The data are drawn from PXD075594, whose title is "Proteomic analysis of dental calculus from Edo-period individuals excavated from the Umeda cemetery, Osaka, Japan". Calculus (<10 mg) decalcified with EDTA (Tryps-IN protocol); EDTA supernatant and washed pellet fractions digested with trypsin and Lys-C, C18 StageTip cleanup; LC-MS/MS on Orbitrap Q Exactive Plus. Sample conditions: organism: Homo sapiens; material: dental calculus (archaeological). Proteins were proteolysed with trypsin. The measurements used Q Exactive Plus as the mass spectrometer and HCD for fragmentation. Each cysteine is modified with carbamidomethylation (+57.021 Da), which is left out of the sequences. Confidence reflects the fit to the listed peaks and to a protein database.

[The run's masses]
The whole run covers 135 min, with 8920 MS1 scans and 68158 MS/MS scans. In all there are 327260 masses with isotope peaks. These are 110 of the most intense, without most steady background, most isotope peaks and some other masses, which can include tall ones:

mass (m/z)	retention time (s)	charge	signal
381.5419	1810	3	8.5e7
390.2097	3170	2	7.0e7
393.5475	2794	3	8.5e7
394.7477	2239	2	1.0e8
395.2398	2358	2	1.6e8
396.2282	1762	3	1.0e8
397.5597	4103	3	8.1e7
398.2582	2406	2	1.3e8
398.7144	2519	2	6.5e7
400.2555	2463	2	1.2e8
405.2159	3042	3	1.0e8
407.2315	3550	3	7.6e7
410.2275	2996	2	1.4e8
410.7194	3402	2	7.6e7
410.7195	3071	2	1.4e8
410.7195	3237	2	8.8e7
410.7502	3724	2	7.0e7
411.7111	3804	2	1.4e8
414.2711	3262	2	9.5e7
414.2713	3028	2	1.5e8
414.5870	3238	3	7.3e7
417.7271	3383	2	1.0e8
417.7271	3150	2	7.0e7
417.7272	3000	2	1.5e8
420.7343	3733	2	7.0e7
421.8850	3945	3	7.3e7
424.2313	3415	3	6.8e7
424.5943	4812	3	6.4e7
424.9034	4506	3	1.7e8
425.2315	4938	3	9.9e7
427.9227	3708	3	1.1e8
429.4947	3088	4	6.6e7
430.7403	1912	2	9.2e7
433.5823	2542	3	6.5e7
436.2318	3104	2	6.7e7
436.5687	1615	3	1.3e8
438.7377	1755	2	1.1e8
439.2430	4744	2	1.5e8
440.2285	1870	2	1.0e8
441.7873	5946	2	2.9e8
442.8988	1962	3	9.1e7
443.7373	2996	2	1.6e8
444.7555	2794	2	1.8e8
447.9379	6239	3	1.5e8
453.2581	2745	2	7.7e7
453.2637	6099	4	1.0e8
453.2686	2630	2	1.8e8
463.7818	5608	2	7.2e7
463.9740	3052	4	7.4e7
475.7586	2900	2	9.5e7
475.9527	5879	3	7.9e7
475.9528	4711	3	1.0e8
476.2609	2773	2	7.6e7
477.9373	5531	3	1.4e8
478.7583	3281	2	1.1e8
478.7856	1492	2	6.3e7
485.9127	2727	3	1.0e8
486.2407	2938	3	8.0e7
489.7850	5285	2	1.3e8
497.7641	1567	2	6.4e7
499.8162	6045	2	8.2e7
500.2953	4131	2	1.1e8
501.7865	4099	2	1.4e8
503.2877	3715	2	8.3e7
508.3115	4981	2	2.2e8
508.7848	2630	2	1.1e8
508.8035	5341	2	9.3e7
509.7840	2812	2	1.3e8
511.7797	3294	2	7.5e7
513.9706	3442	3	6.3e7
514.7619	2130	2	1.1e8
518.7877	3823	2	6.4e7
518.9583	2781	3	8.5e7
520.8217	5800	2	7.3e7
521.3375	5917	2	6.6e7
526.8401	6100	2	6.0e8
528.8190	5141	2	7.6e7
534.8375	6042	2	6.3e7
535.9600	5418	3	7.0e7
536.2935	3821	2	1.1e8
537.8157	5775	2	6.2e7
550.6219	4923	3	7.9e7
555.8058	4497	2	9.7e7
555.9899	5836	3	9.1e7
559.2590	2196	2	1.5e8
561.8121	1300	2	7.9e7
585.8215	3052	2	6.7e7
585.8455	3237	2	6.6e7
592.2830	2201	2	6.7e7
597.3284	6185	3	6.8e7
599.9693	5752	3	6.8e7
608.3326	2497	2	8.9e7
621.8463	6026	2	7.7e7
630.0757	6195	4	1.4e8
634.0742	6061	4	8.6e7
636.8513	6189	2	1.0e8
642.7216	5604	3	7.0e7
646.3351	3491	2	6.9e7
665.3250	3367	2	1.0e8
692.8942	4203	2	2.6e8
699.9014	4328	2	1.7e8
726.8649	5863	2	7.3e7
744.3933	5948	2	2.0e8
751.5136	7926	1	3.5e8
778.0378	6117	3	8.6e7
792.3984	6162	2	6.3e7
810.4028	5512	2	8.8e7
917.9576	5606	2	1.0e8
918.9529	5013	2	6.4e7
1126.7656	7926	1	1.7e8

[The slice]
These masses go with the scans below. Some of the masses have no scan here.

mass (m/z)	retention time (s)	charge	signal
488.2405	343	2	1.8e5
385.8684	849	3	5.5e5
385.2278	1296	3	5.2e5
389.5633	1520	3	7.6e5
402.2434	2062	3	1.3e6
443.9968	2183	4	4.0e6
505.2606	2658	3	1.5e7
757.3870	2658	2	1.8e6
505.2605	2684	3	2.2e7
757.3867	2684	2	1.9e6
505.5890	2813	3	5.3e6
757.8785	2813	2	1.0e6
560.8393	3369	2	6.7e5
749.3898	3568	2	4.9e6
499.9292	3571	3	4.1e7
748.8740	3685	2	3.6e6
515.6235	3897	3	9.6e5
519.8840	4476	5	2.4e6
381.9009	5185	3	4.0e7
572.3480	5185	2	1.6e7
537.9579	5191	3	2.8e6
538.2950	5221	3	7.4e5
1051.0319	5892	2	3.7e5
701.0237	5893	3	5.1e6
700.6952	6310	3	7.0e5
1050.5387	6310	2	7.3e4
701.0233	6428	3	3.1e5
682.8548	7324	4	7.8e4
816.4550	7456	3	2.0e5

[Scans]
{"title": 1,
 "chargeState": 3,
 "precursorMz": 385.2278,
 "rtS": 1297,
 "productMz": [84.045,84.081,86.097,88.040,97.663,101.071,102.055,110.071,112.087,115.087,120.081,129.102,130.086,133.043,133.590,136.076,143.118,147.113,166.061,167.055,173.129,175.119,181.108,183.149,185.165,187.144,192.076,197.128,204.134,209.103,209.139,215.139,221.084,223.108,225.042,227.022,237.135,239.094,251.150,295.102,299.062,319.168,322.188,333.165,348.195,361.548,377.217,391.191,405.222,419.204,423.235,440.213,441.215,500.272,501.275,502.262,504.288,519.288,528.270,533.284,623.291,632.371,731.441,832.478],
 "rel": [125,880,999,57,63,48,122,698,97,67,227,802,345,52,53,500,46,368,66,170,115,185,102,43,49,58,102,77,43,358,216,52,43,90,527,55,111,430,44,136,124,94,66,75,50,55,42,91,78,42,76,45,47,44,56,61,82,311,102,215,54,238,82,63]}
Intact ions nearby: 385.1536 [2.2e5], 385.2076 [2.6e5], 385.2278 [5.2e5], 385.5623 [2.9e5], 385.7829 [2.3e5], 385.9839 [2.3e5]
Peak identities:
| m/z | ion |
|---|---|
| 147.11 | y1+ |
| 519.29 | y4+ |
| 632.37 | y5+ |
| 731.44 | y6+ |
| 361.55 | y9+++ |
| 209.10 | b2+ |
| 322.19 | b3+ |
| 423.24 | b4+ |
| 504.29 | b9++ |
| 129.10 | y1-H2O+ |
| 130.09 | y1-NH3+ |
| 501.28 | y4-H2O+ |
| 502.26 | y4-NH3+ |
| 405.22 | b4-H2O+ |
| 181.11 | a2+ |
| 84.05 | Imm-E-H2O |
| 84.08 | Imm-K-NH3 |
| 86.10 | Imm-L/I |
| 102.06 | Imm-E |
| 110.07 | Imm-H |
| 112.09 | Imm-R-NH3 |
Putative peptide: AHITVISREK - 99%

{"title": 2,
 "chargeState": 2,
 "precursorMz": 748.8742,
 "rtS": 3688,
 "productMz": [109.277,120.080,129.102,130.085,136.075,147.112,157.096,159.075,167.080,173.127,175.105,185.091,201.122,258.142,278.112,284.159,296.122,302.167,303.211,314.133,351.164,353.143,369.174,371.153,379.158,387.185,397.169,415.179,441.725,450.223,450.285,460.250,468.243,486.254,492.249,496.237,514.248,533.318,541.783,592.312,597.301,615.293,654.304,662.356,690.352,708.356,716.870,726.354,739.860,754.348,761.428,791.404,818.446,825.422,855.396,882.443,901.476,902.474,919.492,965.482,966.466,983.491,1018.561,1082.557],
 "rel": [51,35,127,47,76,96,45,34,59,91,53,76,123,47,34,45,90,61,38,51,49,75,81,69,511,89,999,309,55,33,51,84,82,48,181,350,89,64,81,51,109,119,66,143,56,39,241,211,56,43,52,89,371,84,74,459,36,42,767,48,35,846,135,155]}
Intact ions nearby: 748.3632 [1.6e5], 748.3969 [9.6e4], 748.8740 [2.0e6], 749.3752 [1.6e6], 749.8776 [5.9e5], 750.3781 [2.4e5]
Peak identities:
| m/z | ion |
|---|---|
| 147.11 | y1+ |
| 303.21 | y2+ |
| 726.35 | y5+ |
| 825.42 | y6+ |
| 882.44 | y7+ |
| 441.73 | y7++ |
| 983.49 | y8+ |
| 492.25 | y8++ |
| 1082.56 | y9+ |
| 541.78 | y9++ |
| 592.31 | y10++ |
| 314.13 | b3+ |
| 415.18 | b4+ |
| 514.25 | b5+ |
| 615.29 | b6+ |
| 129.10 | y1-H2O+ |
| 130.09 | y1-NH3+ |
| 533.32 | y4-CH4SO+ |
| 662.36 | y5-CH4SO+ |
| 761.43 | y6-CH4SO+ |
| 818.45 | y7-CH4SO+ |
| 919.49 | y8-CH4SO+ |
| 965.48 | y8-H2O+ |
| 966.47 | y8-NH3+ |
| 460.25 | y8-CH4SO++ |
| 1018.56 | y9-CH4SO+ |
| 296.12 | b3-H2O+ |
| 397.17 | b4-H2O+ |
| 496.24 | b5-H2O+ |
| 654.30 | b7-H2O+ |
| 185.09 | a2+ |
| 387.19 | a4+ |
| 486.25 | a5+ |
| 716.87 | p-CH4SO++ |
| 739.86 | p-H2O++ |
| 157.10 | internal GV |
| 159.08 | internal TG |
| 173.13 | internal TV-CO |
| 201.12 | internal TV |
| 258.14 | internal VTG |
| 284.16 | internal TTV-H2O |
| 302.17 | internal TTV |
| 120.08 | Imm-F |
Putative peptide: (-17.03)-QTTTVTGVEM(+15.99)FRK - 99%

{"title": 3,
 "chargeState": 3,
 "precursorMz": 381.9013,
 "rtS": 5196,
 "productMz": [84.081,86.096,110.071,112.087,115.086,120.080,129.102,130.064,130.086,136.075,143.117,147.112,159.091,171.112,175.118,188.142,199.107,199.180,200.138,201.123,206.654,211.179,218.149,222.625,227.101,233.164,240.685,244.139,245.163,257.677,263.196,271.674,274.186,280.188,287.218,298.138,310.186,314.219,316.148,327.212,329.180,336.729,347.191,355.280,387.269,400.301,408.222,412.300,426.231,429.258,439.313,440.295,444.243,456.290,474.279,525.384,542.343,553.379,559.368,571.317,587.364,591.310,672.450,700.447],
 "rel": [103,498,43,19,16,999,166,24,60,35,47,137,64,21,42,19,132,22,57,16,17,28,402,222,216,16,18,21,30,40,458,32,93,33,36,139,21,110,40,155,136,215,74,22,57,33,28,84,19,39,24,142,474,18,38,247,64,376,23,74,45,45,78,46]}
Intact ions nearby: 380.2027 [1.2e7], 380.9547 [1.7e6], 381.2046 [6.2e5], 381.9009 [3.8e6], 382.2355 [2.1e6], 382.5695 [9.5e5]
Peak identities:
| m/z | ion |
|---|---|
| 147.11 | y1+ |
| 218.15 | y2+ |
| 347.19 | y3+ |
| 444.24 | y4+ |
| 222.63 | y4++ |
| 591.31 | y5+ |
| 171.11 | b2+ |
| 327.21 | b3+ |
| 440.30 | b4+ |
| 553.38 | b5+ |
| 700.45 | b6+ |
| 129.10 | y1-H2O+ |
| 130.09 | y1-NH3+ |
| 200.14 | y2-H2O+ |
| 201.12 | y2-NH3+ |
| 329.18 | y3-H2O+ |
| 426.23 | y4-H2O+ |
| 310.19 | b3-NH3+ |
| 143.12 | a2+ |
| 412.30 | a4+ |
| 525.38 | a5+ |
| 672.45 | a6+ |
| 199.11 | internal PE-CO |
| 227.10 | internal PE |
| 298.14 | internal PEA |
| 84.08 | Imm-K-NH3 |
| 86.10 | Imm-L/I |
| 112.09 | Imm-R-NH3 |
| 120.08 | Imm-F |
Putative peptide: GLRLLFPEAK - 99%

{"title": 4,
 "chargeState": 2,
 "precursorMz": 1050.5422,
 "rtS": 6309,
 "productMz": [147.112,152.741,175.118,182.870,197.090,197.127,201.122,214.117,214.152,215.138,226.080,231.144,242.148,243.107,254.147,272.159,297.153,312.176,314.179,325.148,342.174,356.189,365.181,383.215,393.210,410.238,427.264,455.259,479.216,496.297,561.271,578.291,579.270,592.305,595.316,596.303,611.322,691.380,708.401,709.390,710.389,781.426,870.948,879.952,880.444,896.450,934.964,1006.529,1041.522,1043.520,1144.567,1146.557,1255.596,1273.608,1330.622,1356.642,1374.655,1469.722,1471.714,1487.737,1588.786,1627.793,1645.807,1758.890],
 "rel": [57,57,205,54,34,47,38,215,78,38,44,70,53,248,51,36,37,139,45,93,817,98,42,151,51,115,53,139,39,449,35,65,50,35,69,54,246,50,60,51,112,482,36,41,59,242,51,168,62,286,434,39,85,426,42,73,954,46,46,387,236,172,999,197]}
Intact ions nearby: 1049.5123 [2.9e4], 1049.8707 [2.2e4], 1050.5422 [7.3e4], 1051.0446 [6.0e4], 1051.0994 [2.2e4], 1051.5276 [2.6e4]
Peak identities:
| m/z | ion |
|---|---|
| 175.12 | y1+ |
| 312.18 | y2+ |
| 383.22 | y3+ |
| 496.30 | y4+ |
| 611.32 | y5+ |
| 710.39 | y6+ |
| 781.43 | y7+ |
| 896.45 | y8+ |
| 1043.52 | y9+ |
| 1144.57 | y10+ |
| 1273.61 | y11+ |
| 1374.66 | y12+ |
| 1487.74 | y13+ |
| 1588.79 | y14+ |
| 1645.81 | y15+ |
| 1758.89 | y16+ |
| 879.95 | y16++ |
| 214.12 | b2+ |
| 342.17 | b3+ |
| 455.26 | b4+ |
| 1255.60 | y11-H2O+ |
| 1356.64 | y12-H2O+ |
| 1469.72 | y13-H2O+ |
| 1627.79 | y15-H2O+ |
| 870.95 | y16-H2O++ |
| 934.96 | y17-H2O++ |
| 197.09 | b2-NH3+ |
| 325.15 | b3-NH3+ |
| 595.32 | b6-H2O+ |
| 596.30 | b6-NH3+ |
| 708.40 | b7-H2O+ |
| 314.18 | a3+ |
| 427.26 | a4+ |
| 1041.52 | p-H2O++ |
| 197.13 | internal TL-H2O |
| 214.15 | internal QI-CO |
| 215.14 | internal TL |
| 242.15 | internal QI |
| 243.11 | internal NQ |
| 254.15 | internal IGT-H2O |
| 272.16 | internal IGT |
| 356.19 | internal NQI |
Putative peptide: VNQIGTLTETFDAVDLAHR - 99%

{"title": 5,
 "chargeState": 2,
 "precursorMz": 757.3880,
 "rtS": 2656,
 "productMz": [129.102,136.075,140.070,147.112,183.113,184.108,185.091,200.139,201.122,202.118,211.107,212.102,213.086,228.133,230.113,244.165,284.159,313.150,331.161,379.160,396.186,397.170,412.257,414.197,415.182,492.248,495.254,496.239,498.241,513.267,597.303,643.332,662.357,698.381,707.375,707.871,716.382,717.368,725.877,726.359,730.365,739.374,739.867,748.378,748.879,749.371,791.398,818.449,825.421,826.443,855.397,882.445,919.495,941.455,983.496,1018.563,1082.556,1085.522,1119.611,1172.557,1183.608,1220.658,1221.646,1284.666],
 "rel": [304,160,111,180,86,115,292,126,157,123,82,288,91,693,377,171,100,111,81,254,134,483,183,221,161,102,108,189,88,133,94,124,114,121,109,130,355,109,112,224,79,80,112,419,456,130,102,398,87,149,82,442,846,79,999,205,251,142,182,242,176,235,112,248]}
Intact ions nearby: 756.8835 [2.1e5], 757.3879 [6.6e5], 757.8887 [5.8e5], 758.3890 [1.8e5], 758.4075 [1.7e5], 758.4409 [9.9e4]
Relative to scan 2, this peptide measures about 17.03 Da heavier. Recurring here: scan 2's y1+, y5+, y6+, y7+, y8+, y8++ and y9+. Moved by the same mass: scan 2's b3+ to 331.16.
Peak identities:
| m/z | ion |
|---|---|
| 147.11 | y1+ |
| 726.36 | y5+ |
| 825.42 | y6+ |
| 882.45 | y7+ |
| 983.50 | y8+ |
| 492.25 | y8++ |
| 1082.56 | y9+ |
| 1183.61 | y10+ |
| 1284.67 | y11+ |
| 230.11 | b2+ |
| 331.16 | b3+ |
| 129.10 | y1-H2O+ |
| 662.36 | y5-CH4SO+ |
| 818.45 | y7-CH4SO+ |
| 919.50 | y8-CH4SO+ |
| 1018.56 | y9-CH4SO+ |
| 1119.61 | y10-CH4SO+ |
| 1220.66 | y11-CH4SO+ |
| 212.10 | b2-H2O+ |
| 213.09 | b2-NH3+ |
| 313.15 | b3-H2O+ |
| 414.20 | b4-H2O+ |
| 415.18 | b4-NH3+ |
| 513.27 | b5-H2O+ |
| 202.12 | a2+ |
| 748.38 | p-H2O++ |
| 748.88 | p-NH3++ |
Putative peptide: QTTTVTGVEM(+15.99)FRK - 99%

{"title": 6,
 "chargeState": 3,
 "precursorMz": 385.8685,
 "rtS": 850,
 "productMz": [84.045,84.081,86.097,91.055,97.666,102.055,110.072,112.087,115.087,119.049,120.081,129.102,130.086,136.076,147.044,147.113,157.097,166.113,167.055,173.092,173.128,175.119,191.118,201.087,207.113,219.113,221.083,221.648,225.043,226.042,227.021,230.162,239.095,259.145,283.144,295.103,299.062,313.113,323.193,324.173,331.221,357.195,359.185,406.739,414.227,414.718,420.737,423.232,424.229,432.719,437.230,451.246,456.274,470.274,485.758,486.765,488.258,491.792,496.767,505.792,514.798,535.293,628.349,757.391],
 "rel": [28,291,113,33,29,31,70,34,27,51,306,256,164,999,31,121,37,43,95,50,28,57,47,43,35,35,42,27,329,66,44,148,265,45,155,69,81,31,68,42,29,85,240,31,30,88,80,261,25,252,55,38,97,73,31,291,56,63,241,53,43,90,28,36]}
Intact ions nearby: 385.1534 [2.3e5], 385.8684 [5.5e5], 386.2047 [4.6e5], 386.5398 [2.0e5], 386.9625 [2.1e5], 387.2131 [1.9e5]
Peak identities:
| m/z | ion |
|---|---|
| 147.11 | y1+ |
| 230.16 | y3++ |
| 323.19 | y5++ |
| 423.23 | y7++ |
| 496.77 | y8++ |
| 129.10 | y1-H2O+ |
| 130.09 | y1-NH3+ |
| 221.65 | y3-NH3++ |
| 628.35 | y5-NH3+ |
| 757.39 | y6-NH3+ |
| 414.23 | y7-H2O++ |
| 414.72 | y7-NH3++ |
| 488.26 | y8-NH3++ |
| 283.14 | a2+ |
| 173.09 | internal AE-CO |
| 191.12 | internal FA-CO |
| 201.09 | internal AE |
| 219.11 | internal FA |
| 84.05 | Imm-E-H2O |
| 84.08 | Imm-K-NH3 |
| 102.06 | Imm-E |
| 112.09 | Imm-R-NH3 |
| 120.08 | Imm-F |
| 136.08 | Imm-Y |
Putative peptide: YFAEADRRK - 98%

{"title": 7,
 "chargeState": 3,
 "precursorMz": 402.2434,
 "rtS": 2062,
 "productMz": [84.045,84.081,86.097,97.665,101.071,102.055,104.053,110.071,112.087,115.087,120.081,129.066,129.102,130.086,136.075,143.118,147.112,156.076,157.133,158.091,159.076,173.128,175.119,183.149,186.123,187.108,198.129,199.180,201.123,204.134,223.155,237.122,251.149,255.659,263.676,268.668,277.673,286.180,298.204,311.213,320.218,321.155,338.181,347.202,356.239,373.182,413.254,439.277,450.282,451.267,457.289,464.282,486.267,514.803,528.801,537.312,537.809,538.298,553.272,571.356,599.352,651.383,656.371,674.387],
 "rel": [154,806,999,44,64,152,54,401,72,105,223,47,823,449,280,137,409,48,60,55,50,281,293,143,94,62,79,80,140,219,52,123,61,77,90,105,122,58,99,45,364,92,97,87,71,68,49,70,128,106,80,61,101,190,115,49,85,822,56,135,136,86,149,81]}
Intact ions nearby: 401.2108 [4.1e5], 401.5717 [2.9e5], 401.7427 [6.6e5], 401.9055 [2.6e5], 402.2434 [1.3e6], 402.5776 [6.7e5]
Peak identities:
| m/z | ion |
|---|---|
| 175.12 | y1+ |
| 338.18 | y2+ |
| 451.27 | y3+ |
| 538.30 | y4+ |
| 651.38 | y5+ |
| 356.24 | b3+ |
| 457.29 | b4+ |
| 277.67 | b5++ |
| 158.09 | y1-NH3+ |
| 321.16 | y2-NH3+ |
| 439.28 | b4-H2O+ |
| 537.31 | b5-NH3+ |
| 268.67 | b5-H2O++ |
| 84.08 | Imm-K-NH3 |
| 86.10 | Imm-L/I |
| 112.09 | Imm-R-NH3 |
| 136.08 | Imm-Y |
Putative peptide: ARKTPISLYR - 99%

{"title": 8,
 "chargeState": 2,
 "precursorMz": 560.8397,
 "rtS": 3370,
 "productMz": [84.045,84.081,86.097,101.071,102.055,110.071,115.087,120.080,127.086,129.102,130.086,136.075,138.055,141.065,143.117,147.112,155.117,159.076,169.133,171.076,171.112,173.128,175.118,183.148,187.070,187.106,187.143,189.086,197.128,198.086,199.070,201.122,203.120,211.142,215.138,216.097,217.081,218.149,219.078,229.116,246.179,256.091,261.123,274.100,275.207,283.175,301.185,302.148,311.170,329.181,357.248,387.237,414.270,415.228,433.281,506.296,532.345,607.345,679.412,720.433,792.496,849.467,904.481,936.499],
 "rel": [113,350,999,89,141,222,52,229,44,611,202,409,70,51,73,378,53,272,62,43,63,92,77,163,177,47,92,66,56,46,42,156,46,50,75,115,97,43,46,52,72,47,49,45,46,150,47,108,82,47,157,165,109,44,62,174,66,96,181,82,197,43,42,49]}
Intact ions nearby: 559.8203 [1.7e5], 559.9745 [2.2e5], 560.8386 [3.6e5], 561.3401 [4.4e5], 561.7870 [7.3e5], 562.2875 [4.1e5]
Peak identities:
| m/z | ion |
|---|---|
| 147.11 | y1+ |
| 275.21 | y2+ |
| 433.28 | y4+ |
| 532.35 | y5+ |
| 679.41 | y6+ |
| 792.50 | y7+ |
| 216.10 | b3+ |
| 329.18 | b4+ |
| 129.10 | y1-H2O+ |
| 130.09 | y1-NH3+ |
| 198.09 | b3-H2O+ |
| 311.17 | b4-H2O+ |
| 301.19 | a4+ |
| 84.08 | Imm-K-NH3 |
| 86.10 | Imm-L/I |
| 120.08 | Imm-F |
Putative peptide: GGTILFVGTKK - 99%

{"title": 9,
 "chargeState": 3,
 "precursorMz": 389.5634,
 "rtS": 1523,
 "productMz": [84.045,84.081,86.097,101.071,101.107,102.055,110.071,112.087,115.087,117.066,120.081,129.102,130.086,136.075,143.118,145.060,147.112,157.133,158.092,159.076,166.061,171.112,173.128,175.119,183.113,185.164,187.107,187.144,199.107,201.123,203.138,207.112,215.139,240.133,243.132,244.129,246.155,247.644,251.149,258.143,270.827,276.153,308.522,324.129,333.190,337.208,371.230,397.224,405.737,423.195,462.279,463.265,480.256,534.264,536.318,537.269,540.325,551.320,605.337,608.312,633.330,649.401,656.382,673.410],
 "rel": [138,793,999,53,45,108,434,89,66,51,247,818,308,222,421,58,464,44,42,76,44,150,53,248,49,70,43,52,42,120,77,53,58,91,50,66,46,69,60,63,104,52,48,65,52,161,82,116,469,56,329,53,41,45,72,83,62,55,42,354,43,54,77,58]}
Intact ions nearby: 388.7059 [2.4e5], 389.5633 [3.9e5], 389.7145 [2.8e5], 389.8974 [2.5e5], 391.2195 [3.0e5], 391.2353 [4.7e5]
Peak identities:
| m/z | ion |
|---|---|
| 175.12 | y1+ |
| 246.16 | y2+ |
| 673.41 | y6+ |
| 337.21 | y6++ |
| 405.74 | y7++ |
| 462.28 | y8++ |
| 308.52 | y8+++ |
| 540.33 | y10++ |
| 145.06 | b2+ |
| 244.13 | b3+ |
| 276.15 | b6++ |
| 158.09 | y1-NH3+ |
| 656.38 | y6-NH3+ |
| 397.22 | y7-NH3++ |
| 117.07 | a2+ |
| 86.10 | Imm-L/I |
| 110.07 | Imm-H |
| 112.09 | Imm-R-NH3 |
Putative peptide: SGVIHGLTRAR - 99%

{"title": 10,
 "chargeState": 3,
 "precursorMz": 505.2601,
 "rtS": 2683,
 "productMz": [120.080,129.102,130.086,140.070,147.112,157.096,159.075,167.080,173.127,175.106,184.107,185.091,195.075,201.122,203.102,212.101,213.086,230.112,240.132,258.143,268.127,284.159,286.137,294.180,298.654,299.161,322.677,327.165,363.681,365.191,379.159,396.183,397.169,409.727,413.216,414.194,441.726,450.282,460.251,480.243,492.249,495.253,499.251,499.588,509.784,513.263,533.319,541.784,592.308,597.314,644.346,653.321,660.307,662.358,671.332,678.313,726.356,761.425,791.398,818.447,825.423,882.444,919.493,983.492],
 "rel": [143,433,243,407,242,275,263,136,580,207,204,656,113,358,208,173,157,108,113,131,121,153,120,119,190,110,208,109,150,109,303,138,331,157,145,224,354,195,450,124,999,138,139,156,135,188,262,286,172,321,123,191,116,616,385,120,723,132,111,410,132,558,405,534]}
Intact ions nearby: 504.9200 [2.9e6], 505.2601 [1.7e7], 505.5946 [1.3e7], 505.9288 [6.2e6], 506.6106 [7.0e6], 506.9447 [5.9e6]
The same neutral mass as scan 5, in a different charge state and at about the same time. Recurring here: that scan's b2+, y1+, y5+, y6+, y7+, y8+ and y8++.
Peak identities:
| m/z | ion |
|---|---|
| 147.11 | y1+ |
| 450.28 | y3+ |
| 597.31 | y4+ |
| 299.16 | y4++ |
| 726.36 | y5+ |
| 363.68 | y5++ |
| 825.42 | y6+ |
| 413.22 | y6++ |
| 882.44 | y7+ |
| 441.73 | y7++ |
| 983.49 | y8+ |
| 492.25 | y8++ |
| 541.78 | y9++ |
| 592.31 | y10++ |
| 230.11 | b2+ |
| 129.10 | y1-H2O+ |
| 130.09 | y1-NH3+ |
| 533.32 | y4-CH4SO+ |
| 662.36 | y5-CH4SO+ |
| 761.43 | y6-CH4SO+ |
| 818.45 | y7-CH4SO+ |
| 409.73 | y7-CH4SO++ |
| 919.49 | y8-CH4SO+ |
| 460.25 | y8-CH4SO++ |
| 509.78 | y9-CH4SO++ |
| 212.10 | b2-H2O+ |
| 213.09 | b2-NH3+ |
| 414.19 | b4-H2O+ |
| 513.26 | b5-H2O+ |
| 671.33 | b7-H2O+ |
| 499.25 | p-H2O+++ |
| 157.10 | internal GV |
| 159.08 | internal TG |
| 173.13 | internal TV-CO |
| 175.11 | internal TT-CO |
| 185.09 | internal TT-H2O |
| 201.12 | internal TV |
| 203.10 | internal TT |
| 240.13 | internal VTG-H2O |
| 258.14 | internal VTG |
| 268.13 | internal GVE-H2O |
| 286.14 | internal GVE |
| 120.08 | Imm-F |
| 499.59 | p-H2O+++ isotope |
Putative peptide: QTTTVTGVEM(+15.99)FRK - 99%

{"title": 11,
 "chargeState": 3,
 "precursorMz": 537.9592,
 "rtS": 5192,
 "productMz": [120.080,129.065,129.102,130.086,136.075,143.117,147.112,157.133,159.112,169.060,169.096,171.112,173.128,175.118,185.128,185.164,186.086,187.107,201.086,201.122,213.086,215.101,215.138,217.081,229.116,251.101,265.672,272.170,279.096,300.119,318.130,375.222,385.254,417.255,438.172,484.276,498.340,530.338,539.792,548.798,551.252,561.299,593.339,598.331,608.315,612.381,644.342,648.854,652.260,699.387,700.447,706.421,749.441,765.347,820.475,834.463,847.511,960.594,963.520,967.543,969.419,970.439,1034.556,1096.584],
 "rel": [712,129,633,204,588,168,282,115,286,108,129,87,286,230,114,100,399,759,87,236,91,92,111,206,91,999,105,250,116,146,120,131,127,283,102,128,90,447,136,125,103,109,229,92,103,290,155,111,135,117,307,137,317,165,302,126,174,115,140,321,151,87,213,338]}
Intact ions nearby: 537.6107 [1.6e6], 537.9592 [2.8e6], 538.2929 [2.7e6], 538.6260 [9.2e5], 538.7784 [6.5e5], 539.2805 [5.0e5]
Peak identities:
| m/z | ion |
|---|---|
| 147.11 | y1+ |
| 417.26 | y4+ |
| 530.34 | y5+ |
| 265.67 | y5++ |
| 700.45 | y7+ |
| 847.51 | y8+ |
| 960.59 | y9+ |
| 699.39 | y13++ |
| 215.10 | b2+ |
| 652.26 | b6+ |
| 765.35 | b7+ |
| 129.10 | y1-H2O+ |
| 130.09 | y1-NH3+ |
| 187.11 | a2+ |
| 438.17 | internal GDHQ |
| 120.08 | Imm-F |
Putative peptide: DVGDHQLFGILGRGK - 99%

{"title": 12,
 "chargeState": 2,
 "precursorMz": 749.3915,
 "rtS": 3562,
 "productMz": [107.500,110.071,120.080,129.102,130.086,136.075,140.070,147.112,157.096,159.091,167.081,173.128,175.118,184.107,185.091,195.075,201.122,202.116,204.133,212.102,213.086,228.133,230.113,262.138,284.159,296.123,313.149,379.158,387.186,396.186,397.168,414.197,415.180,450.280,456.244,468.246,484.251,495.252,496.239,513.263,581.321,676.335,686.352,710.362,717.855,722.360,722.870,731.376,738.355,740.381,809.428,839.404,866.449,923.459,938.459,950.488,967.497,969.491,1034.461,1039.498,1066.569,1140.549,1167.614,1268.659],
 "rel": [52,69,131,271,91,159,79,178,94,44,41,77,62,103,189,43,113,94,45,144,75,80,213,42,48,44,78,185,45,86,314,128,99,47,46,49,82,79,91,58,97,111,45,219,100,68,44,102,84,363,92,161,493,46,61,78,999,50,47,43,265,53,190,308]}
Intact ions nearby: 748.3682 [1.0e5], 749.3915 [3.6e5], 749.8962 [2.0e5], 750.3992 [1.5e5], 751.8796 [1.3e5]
Compared with scan 10, this peptide measures about 15.99 Da lighter. Shared peaks include scan 10's b2+, y1+ and y3+. Moved by the same mass: scan 10's y4+ to 581.32, y5+ to 710.36, y6+ to 809.43, y7+ to 866.45, y8+ to 967.50.
Peak identities:
| m/z | ion |
|---|---|
| 147.11 | y1+ |
| 450.28 | y3+ |
| 581.32 | y4+ |
| 710.36 | y5+ |
| 809.43 | y6+ |
| 866.45 | y7+ |
| 967.50 | y8+ |
| 484.25 | y8++ |
| 1066.57 | y9+ |
| 1167.61 | y10+ |
| 1268.66 | y11+ |
| 230.11 | b2+ |
| 676.34 | b12++ |
| 129.10 | y1-H2O+ |
| 130.09 | y1-NH3+ |
| 212.10 | b2-H2O+ |
| 213.09 | b2-NH3+ |
| 313.15 | b3-H2O+ |
| 414.20 | b4-H2O+ |
| 415.18 | b4-NH3+ |
| 513.26 | b5-H2O+ |
| 202.12 | a2+ |
| 740.38 | p-H2O++ |
| 157.10 | internal GV |
| 173.13 | internal TV-CO |
| 201.12 | internal TV |
| 387.19 | internal TGVE |
| 120.08 | Imm-F |
Putative peptide: QTTTVTGVEMFRK - 99%

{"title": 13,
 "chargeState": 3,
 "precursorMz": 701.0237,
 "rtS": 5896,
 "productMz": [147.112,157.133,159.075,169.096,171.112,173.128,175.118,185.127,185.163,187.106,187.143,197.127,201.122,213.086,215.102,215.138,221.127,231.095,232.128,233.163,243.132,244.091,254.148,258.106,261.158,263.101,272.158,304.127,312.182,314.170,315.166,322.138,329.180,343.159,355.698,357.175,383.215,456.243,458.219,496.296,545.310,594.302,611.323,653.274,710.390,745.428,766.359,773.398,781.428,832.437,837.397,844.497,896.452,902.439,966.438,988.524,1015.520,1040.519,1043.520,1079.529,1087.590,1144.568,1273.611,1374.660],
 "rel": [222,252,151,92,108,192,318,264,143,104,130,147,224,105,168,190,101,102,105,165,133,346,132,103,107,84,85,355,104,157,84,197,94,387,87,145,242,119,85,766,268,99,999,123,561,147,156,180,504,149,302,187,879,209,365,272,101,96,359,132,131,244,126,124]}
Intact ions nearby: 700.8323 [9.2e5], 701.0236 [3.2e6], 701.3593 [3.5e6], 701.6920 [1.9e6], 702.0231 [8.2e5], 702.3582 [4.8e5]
Against scan 4, this peptide measures about 0.98 Da heavier. Recurring here: that scan's y5+, y6+, y7+, y8+, y9+, y10+, y11+ and y12+. Shifted by that mass: that scan's b2+ to 215.10, b3+ to 343.16, b4+ to 456.24.
Peak identities:
| m/z | ion |
|---|---|
| 175.12 | y1+ |
| 383.22 | y3+ |
| 496.30 | y4+ |
| 611.32 | y5+ |
| 710.39 | y6+ |
| 355.70 | y6++ |
| 781.43 | y7+ |
| 896.45 | y8+ |
| 1043.52 | y9+ |
| 1144.57 | y10+ |
| 1273.61 | y11+ |
| 1374.66 | y12+ |
| 215.10 | b2+ |
| 343.16 | b3+ |
| 456.24 | b4+ |
| 594.30 | y5-NH3+ |
| 1040.52 | b10-H2O+ |
| 187.11 | a2+ |
| 315.17 | a3+ |
| 157.13 | internal LA-CO |
| 159.08 | internal GT |
| 171.11 | internal IG |
| 185.13 | internal LA |
| 187.14 | internal TL-CO |
| 197.13 | internal TL-H2O |
| 213.09 | internal TE-H2O |
| 215.14 | internal TL |
| 231.10 | internal TE |
| 244.09 | internal N(+0.98)Q |
| 254.15 | internal IGT-H2O |
| 263.10 | internal FD |
| 272.16 | internal IGT |
| 357.18 | internal N(+0.98)QI |
Putative peptide: VN(+0.98)QIGTLTETFDAVDLAHR - 98%

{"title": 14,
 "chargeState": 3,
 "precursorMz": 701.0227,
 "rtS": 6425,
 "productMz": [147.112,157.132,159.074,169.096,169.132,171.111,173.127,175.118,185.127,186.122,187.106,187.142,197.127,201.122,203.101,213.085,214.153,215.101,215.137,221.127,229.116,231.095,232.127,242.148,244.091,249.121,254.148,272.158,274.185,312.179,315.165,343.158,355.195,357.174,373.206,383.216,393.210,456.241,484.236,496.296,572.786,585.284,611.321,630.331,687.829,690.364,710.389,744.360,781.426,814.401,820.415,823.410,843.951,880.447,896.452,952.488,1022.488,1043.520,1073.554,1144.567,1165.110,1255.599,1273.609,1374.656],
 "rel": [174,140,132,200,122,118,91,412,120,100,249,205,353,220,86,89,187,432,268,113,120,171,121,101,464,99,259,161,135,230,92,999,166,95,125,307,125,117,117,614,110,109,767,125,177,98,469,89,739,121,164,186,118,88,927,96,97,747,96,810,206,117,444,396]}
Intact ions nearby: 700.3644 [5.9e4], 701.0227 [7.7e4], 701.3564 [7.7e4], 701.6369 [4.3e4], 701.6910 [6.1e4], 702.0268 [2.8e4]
Same precursor as scan 13, but 9 min later. Recurring here: scan 13's y5+, y6+, y7+, y8+, y9+, y10+, y11+ and y12+.
Peak identities:
| m/z | ion |
|---|---|
| 175.12 | y1+ |
| 312.18 | y2+ |
| 383.22 | y3+ |
| 496.30 | y4+ |
| 611.32 | y5+ |
| 710.39 | y6+ |
| 781.43 | y7+ |
| 896.45 | y8+ |
| 1043.52 | y9+ |
| 1144.57 | y10+ |
| 572.79 | y10++ |
| 1273.61 | y11+ |
| 1374.66 | y12+ |
| 687.83 | y12++ |
| 823.41 | y15++ |
| 215.10 | b2+ |
| 343.16 | b3+ |
| 456.24 | b4+ |
| 1255.60 | y11-H2O+ |
| 814.40 | y15-H2O++ |
| 187.11 | a2+ |
| 315.17 | a3+ |
| 157.13 | internal LA-CO |
| 159.07 | internal GT |
| 171.11 | internal IG |
| 185.13 | internal LA |
| 187.14 | internal TL-CO |
| 197.13 | internal TL-H2O |
| 201.12 | internal DL-CO |
| 203.10 | internal TE-CO |
| 213.09 | internal TE-H2O |
| 214.15 | internal QI-CO |
| 215.14 | internal TL |
| 221.13 | internal TF-CO |
| 229.12 | internal DL |
| 231.10 | internal TE |
| 242.15 | internal QI |
| 244.09 | internal N(+0.98)Q |
| 249.12 | internal TF |
| 254.15 | internal IGT-H2O |
| 272.16 | internal IGT |
| 357.17 | internal N(+0.98)QI |
| 373.21 | internal GTLT |
Putative peptide: VN(+0.98)QIGTLTETFDAVDLAHR - 98%

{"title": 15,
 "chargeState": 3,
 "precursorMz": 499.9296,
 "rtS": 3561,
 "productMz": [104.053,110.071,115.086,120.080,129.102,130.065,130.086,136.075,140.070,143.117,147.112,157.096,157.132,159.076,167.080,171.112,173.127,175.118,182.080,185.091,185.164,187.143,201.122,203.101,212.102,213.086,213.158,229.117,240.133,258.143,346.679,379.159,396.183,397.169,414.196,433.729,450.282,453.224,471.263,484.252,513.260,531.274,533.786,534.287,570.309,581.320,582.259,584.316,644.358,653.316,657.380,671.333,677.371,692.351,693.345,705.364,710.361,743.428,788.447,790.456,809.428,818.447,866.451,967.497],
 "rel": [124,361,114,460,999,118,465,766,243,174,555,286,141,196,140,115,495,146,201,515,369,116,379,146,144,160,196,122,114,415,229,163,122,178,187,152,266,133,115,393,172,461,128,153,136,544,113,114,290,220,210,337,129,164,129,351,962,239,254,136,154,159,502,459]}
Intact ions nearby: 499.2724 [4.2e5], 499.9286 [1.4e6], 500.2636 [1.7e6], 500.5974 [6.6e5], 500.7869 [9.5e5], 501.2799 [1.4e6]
Same neutral mass as scan 12, at another charge and at about the same time. The peaks in common include scan 12's y1+, y3+, y4+, y5+, y6+, y7+, y8+ and y8++.
Peak identities:
| m/z | ion |
|---|---|
| 147.11 | y1+ |
| 450.28 | y3+ |
| 581.32 | y4+ |
| 710.36 | y5+ |
| 809.43 | y6+ |
| 866.45 | y7+ |
| 433.73 | y7++ |
| 967.50 | y8+ |
| 484.25 | y8++ |
| 533.79 | y9++ |
| 531.27 | b5+ |
| 129.10 | y1-H2O+ |
| 130.09 | y1-NH3+ |
| 692.35 | y5-H2O+ |
| 346.68 | y5-H2O++ |
| 212.10 | b2-H2O+ |
| 213.09 | b2-NH3+ |
| 414.20 | b4-H2O+ |
| 513.26 | b5-H2O+ |
| 671.33 | b7-H2O+ |
| 157.10 | internal GV |
| 159.08 | internal TG |
| 173.13 | internal TV-CO |
| 185.09 | internal TT-H2O |
| 201.12 | internal TV |
| 203.10 | internal TT |
| 229.12 | internal VE |
| 240.13 | internal VTG-H2O |
| 258.14 | internal VTG |
| 104.05 | Imm-M |
| 120.08 | Imm-F |
| 534.29 | y9++ isotope |
Putative peptide: QTTTVTGVEMFRK - 99%

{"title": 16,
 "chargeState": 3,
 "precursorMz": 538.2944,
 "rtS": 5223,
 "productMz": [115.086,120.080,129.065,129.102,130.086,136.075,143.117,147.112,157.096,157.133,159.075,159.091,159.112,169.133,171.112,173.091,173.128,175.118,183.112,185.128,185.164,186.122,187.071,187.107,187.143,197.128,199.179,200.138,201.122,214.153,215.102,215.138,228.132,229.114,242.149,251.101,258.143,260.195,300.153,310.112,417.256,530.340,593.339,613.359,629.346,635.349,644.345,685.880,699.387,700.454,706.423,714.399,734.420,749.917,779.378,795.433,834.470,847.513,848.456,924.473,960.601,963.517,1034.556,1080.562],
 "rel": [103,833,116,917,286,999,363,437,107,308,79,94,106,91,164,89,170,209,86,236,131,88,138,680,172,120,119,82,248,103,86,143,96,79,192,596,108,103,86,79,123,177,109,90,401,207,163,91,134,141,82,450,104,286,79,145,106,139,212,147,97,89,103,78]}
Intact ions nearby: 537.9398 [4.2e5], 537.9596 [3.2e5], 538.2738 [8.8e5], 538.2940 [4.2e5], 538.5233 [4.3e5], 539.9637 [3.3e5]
Peak identities:
| m/z | ion |
|---|---|
| 147.11 | y1+ |
| 417.26 | y4+ |
| 530.34 | y5+ |
| 700.45 | y7+ |
| 847.51 | y8+ |
| 960.60 | y9+ |
| 613.36 | y11++ |
| 699.39 | y13++ |
| 215.10 | b2+ |
| 129.10 | y1-H2O+ |
| 130.09 | y1-NH3+ |
| 186.12 | y2-H2O+ |
| 187.11 | a2+ |
| 310.11 | internal GDH |
| 120.08 | Imm-F |
Putative peptide: DVGDHQLFGILGRGK as its M+1 isotope - 99%

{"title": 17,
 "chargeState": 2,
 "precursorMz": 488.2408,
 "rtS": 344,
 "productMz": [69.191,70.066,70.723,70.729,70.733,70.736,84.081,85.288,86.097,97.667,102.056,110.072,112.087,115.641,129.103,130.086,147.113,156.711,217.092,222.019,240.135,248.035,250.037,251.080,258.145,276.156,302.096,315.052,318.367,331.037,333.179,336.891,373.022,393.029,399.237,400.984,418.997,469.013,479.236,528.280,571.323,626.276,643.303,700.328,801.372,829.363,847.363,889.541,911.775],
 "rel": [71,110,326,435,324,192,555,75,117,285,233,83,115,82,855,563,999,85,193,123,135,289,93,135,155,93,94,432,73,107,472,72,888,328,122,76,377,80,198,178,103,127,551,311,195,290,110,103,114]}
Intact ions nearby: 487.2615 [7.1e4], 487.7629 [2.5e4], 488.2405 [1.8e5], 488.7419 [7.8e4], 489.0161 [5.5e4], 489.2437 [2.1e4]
Peak identities:
| m/z | ion |
|---|---|
| 147.11 | y1+ |
| 276.16 | y2+ |
| 333.18 | y3+ |
| 399.24 | b3+ |
| 528.28 | b4+ |
| 643.30 | b5+ |
| 700.33 | b6+ |
| 829.36 | b7+ |
| 129.10 | y1-H2O+ |
| 130.09 | y1-NH3+ |
| 258.15 | y2-H2O+ |
| 801.37 | y7-H2O+ |
| 626.28 | b5-NH3+ |
| 479.24 | p-H2O++ |
| 302.10 | internal EN(+0.98)G |
| 84.08 | Imm-K-NH3 |
| 86.10 | Imm-L/I |
| 102.06 | Imm-E |
| 112.09 | Imm-R-NH3 |
Putative peptide: RLEEN(+0.98)GEK - 99%

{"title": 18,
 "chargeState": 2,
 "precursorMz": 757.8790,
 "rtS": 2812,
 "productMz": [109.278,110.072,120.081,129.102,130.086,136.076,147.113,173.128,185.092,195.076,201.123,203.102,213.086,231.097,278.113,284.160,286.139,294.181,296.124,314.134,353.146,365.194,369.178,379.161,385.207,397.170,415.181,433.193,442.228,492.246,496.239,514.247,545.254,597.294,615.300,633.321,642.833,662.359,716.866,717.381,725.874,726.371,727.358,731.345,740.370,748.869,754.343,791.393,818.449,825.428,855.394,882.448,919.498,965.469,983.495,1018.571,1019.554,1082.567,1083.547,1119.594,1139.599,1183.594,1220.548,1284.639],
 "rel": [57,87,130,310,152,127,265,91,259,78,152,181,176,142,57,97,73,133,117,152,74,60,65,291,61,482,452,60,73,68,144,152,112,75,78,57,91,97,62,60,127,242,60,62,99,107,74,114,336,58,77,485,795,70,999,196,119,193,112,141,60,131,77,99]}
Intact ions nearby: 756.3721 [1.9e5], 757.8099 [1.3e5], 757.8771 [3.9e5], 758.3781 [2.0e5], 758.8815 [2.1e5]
Compared with scan 5, this peptide measures about 0.98 Da heavier. Shared peaks include that scan's y1+, y6+, y7+, y8+, y8++ and y9+. Shifted by that mass: that scan's b2+ to 231.10.
Peak identities:
| m/z | ion |
|---|---|
| 147.11 | y1+ |
| 825.43 | y6+ |
| 882.45 | y7+ |
| 983.50 | y8+ |
| 492.25 | y8++ |
| 1082.57 | y9+ |
| 642.83 | y11++ |
| 231.10 | b2+ |
| 433.19 | b4+ |
| 129.10 | y1-H2O+ |
| 130.09 | y1-NH3+ |
| 662.36 | y5-CH4SO+ |
| 818.45 | y7-CH4SO+ |
| 919.50 | y8-CH4SO+ |
| 1018.57 | y9-CH4SO+ |
| 213.09 | b2-H2O+ |
| 314.13 | b3-H2O+ |
| 415.18 | b4-H2O+ |
| 514.25 | b5-H2O+ |
| 615.30 | b6-H2O+ |
| 203.10 | a2+ |
| 725.87 | p-CH4SO++ |
| 748.87 | p-H2O++ |
| 173.13 | internal TV-CO |
| 201.12 | internal TV |
| 286.14 | internal GVE |
| 120.08 | Imm-F |
Putative peptide: Q(+0.98)TTTVTGVEM(+15.99)FRK - 99%

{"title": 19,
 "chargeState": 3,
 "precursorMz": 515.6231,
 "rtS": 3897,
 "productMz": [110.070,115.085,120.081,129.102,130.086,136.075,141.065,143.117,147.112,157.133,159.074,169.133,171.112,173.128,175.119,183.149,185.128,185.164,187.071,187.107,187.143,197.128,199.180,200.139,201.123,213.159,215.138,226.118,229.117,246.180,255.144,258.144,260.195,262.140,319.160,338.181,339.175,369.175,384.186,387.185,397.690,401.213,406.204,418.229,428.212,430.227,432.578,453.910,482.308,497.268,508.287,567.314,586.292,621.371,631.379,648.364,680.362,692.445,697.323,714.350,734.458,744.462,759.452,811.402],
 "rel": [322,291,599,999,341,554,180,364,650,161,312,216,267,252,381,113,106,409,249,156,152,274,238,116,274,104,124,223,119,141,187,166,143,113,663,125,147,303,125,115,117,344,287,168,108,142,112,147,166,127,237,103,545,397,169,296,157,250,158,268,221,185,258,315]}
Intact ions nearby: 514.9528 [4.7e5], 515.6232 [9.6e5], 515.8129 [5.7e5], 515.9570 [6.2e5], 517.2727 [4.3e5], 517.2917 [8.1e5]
Peak identities:
| m/z | ion |
|---|---|
| 175.12 | y1+ |
| 401.21 | y3+ |
| 586.29 | y5+ |
| 714.35 | y6+ |
| 811.40 | y7+ |
| 406.20 | y7++ |
| 201.12 | b2+ |
| 338.18 | b3+ |
| 508.29 | b5+ |
| 621.37 | b6+ |
| 734.46 | b7+ |
| 384.19 | y3-NH3+ |
| 697.32 | y6-NH3+ |
| 397.69 | y7-NH3++ |
| 173.13 | a2+ |
| 110.07 | Imm-H |
Putative peptide: ISHLGLLPQGQPER - 99%

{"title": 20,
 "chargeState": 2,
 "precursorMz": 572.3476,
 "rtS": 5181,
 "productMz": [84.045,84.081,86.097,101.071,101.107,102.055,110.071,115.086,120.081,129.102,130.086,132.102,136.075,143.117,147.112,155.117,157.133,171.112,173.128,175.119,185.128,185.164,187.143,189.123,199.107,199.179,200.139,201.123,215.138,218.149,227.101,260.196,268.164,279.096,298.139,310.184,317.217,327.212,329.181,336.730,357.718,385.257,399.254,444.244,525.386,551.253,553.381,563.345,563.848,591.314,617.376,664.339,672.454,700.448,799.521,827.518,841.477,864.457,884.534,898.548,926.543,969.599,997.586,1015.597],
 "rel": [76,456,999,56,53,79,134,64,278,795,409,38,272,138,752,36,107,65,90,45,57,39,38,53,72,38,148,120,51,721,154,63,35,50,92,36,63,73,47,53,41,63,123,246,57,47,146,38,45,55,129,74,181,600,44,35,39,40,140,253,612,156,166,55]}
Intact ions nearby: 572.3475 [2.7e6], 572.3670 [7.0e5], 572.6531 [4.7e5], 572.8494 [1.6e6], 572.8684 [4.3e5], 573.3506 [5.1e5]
The same neutral mass as scan 3, in a different charge state and at about the same time. Shared peaks include scan 3's b2+, b3+, b5+, b6+, y1+, y2+, y4+ and y5+.
Peak identities:
| m/z | ion |
|---|---|
| 147.11 | y1+ |
| 218.15 | y2+ |
| 444.24 | y4+ |
| 591.31 | y5+ |
| 171.11 | b2+ |
| 327.21 | b3+ |
| 553.38 | b5+ |
| 700.45 | b6+ |
| 399.25 | b7++ |
| 926.54 | b8+ |
| 997.59 | b9+ |
| 129.10 | y1-H2O+ |
| 130.09 | y1-NH3+ |
| 200.14 | y2-H2O+ |
| 201.12 | y2-NH3+ |
| 329.18 | y3-H2O+ |
| 310.18 | b3-NH3+ |
| 143.12 | a2+ |
| 525.39 | a5+ |
| 672.45 | a6+ |
| 898.55 | a8+ |
| 563.35 | p-H2O++ |
| 199.11 | internal PE-CO |
| 227.10 | internal PE |
| 298.14 | internal PEA |
| 84.05 | Imm-E-H2O |
| 84.08 | Imm-K-NH3 |
| 86.10 | Imm-L/I |
| 101.11 | Imm-K |
| 102.06 | Imm-E |
| 120.08 | Imm-F |
| 563.85 | p-H2O++ isotope |
Putative peptide: GLRLLFPEAK - 99%

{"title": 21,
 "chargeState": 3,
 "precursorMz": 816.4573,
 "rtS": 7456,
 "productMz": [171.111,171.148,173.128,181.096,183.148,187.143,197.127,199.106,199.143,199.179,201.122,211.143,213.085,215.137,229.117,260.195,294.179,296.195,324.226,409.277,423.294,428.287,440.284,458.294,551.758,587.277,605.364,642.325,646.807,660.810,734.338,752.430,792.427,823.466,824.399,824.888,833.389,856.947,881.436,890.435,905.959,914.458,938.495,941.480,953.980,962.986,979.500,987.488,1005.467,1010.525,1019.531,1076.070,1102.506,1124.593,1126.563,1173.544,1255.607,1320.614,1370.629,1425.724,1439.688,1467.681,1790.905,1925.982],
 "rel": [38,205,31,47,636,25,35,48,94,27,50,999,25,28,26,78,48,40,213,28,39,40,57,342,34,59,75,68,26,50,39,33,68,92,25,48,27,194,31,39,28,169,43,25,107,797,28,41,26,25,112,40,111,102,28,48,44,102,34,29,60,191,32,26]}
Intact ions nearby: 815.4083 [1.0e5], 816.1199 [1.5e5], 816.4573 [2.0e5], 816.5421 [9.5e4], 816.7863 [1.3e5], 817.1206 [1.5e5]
Peak identities:
| m/z | ion |
|---|---|
| 260.20 | y2+ |
| 458.29 | y4+ |
| 605.36 | y5+ |
| 752.43 | y6+ |
| 823.47 | y7+ |
| 938.50 | y8+ |
| 792.43 | y14++ |
| 856.95 | y15++ |
| 914.46 | y16++ |
| 962.99 | y17++ |
| 1019.53 | y18++ |
| 1076.07 | y19++ |
| 1124.59 | y20++ |
| 199.14 | b2+ |
| 296.20 | b3+ |
| 409.28 | b4+ |
| 440.28 | y4-H2O+ |
| 294.18 | y5-H2O++ |
| 953.98 | y17-H2O++ |
| 1010.53 | y18-H2O++ |
| 171.15 | a2+ |
| 171.11 | internal GI |
| 181.10 | internal PT-H2O |
| 183.15 | internal PI-CO |
| 187.14 | internal TI-CO |
| 197.13 | internal VP |
| 199.11 | internal PT |
| 201.12 | internal ID-CO |
| 211.14 | internal PI |
| 213.09 | internal PD |
| 215.14 | internal TI |
| 229.12 | internal ID |
| 324.23 | internal PII |
| 423.29 | internal VPII |
Putative peptide: VVPIIPDEARTFGIDAFFPTIK as its M+1 isotope - 90%

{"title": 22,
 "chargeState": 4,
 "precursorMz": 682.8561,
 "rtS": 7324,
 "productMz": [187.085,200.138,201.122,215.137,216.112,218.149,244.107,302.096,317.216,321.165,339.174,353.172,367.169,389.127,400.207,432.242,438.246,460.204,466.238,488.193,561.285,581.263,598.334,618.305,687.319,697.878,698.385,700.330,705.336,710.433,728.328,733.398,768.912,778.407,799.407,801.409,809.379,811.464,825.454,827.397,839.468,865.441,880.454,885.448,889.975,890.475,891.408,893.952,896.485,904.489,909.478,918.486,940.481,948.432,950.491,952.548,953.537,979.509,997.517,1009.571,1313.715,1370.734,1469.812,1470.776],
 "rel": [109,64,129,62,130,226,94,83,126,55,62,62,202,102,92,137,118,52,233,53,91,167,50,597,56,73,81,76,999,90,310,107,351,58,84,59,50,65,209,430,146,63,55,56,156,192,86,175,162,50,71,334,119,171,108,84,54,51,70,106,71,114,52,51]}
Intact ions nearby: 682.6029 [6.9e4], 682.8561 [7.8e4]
Peak identities:
| m/z | ion |
|---|---|
| 218.15 | y2+ |
| 317.22 | y3+ |
| 432.24 | y4+ |
| 561.29 | y5+ |
| 618.31 | y6+ |
| 705.34 | y7+ |
| 353.17 | y7++ |
| 891.41 | y8+ |
| 948.43 | y9+ |
| 801.41 | y15++ |
| 865.44 | y16++ |
| 893.95 | y17++ |
| 950.49 | y18++ |
| 367.17 | b4+ |
| 466.24 | b5+ |
| 581.26 | b6+ |
| 728.33 | b7+ |
| 827.40 | b8+ |
| 940.48 | b9+ |
| 697.88 | b13++ |
| 733.40 | b14++ |
| 768.91 | b15++ |
| 825.45 | b16++ |
| 889.98 | b17++ |
| 918.49 | b18++ |
| 200.14 | y2-H2O+ |
| 201.12 | y2-NH3+ |
| 687.32 | y7-H2O+ |
| 909.48 | b18-H2O++ |
| 339.17 | a4+ |
| 438.25 | a5+ |
| 799.41 | a8+ |
| 216.11 | internal GW-CO |
| 244.11 | internal GW |
| 302.10 | internal GED |
| 389.13 | internal SGED |
| 698.39 | b13++ isotope |
| 890.48 | b17++ isotope |
Putative peptide: AGTHVDFVLGQIRAALEGWSGEDVAK as its M+2 isotope - 99%

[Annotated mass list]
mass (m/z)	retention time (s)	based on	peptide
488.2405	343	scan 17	RLEEN(+0.98)GEK
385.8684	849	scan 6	YFAEADRRK
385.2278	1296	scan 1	AHITVISREK
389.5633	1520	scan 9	SGVIHGLTRAR
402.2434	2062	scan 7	ARKTPISLYR
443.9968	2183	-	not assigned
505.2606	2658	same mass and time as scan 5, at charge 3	QTTTVTGVEM(+15.99)FRK
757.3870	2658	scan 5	QTTTVTGVEM(+15.99)FRK
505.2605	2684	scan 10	QTTTVTGVEM(+15.99)FRK
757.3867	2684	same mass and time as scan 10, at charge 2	QTTTVTGVEM(+15.99)FRK
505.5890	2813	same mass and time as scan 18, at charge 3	Q(+0.98)TTTVTGVEM(+15.99)FRK
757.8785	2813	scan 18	Q(+0.98)TTTVTGVEM(+15.99)FRK
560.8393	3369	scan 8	GGTILFVGTKK
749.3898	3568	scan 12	QTTTVTGVEMFRK
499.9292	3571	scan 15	QTTTVTGVEMFRK
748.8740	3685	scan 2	(-17.03)-QTTTVTGVEM(+15.99)FRK
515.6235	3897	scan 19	ISHLGLLPQGQPER
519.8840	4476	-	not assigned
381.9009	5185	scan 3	GLRLLFPEAK
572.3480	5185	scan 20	GLRLLFPEAK
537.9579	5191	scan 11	DVGDHQLFGILGRGK
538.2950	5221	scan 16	DVGDHQLFGILGRGK as its M+1 isotope
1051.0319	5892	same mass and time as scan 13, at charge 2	VN(+0.98)QIGTLTETFDAVDLAHR
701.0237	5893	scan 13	VN(+0.98)QIGTLTETFDAVDLAHR
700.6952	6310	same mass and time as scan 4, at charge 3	VNQIGTLTETFDAVDLAHR
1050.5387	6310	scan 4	VNQIGTLTETFDAVDLAHR
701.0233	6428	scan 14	VN(+0.98)QIGTLTETFDAVDLAHR
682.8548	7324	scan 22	AGTHVDFVLGQIRAALEGWSGEDVAK as its M+2 isotope
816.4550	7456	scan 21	VVPIIPDEARTFGIDAFFPTIK as its M+1 isotope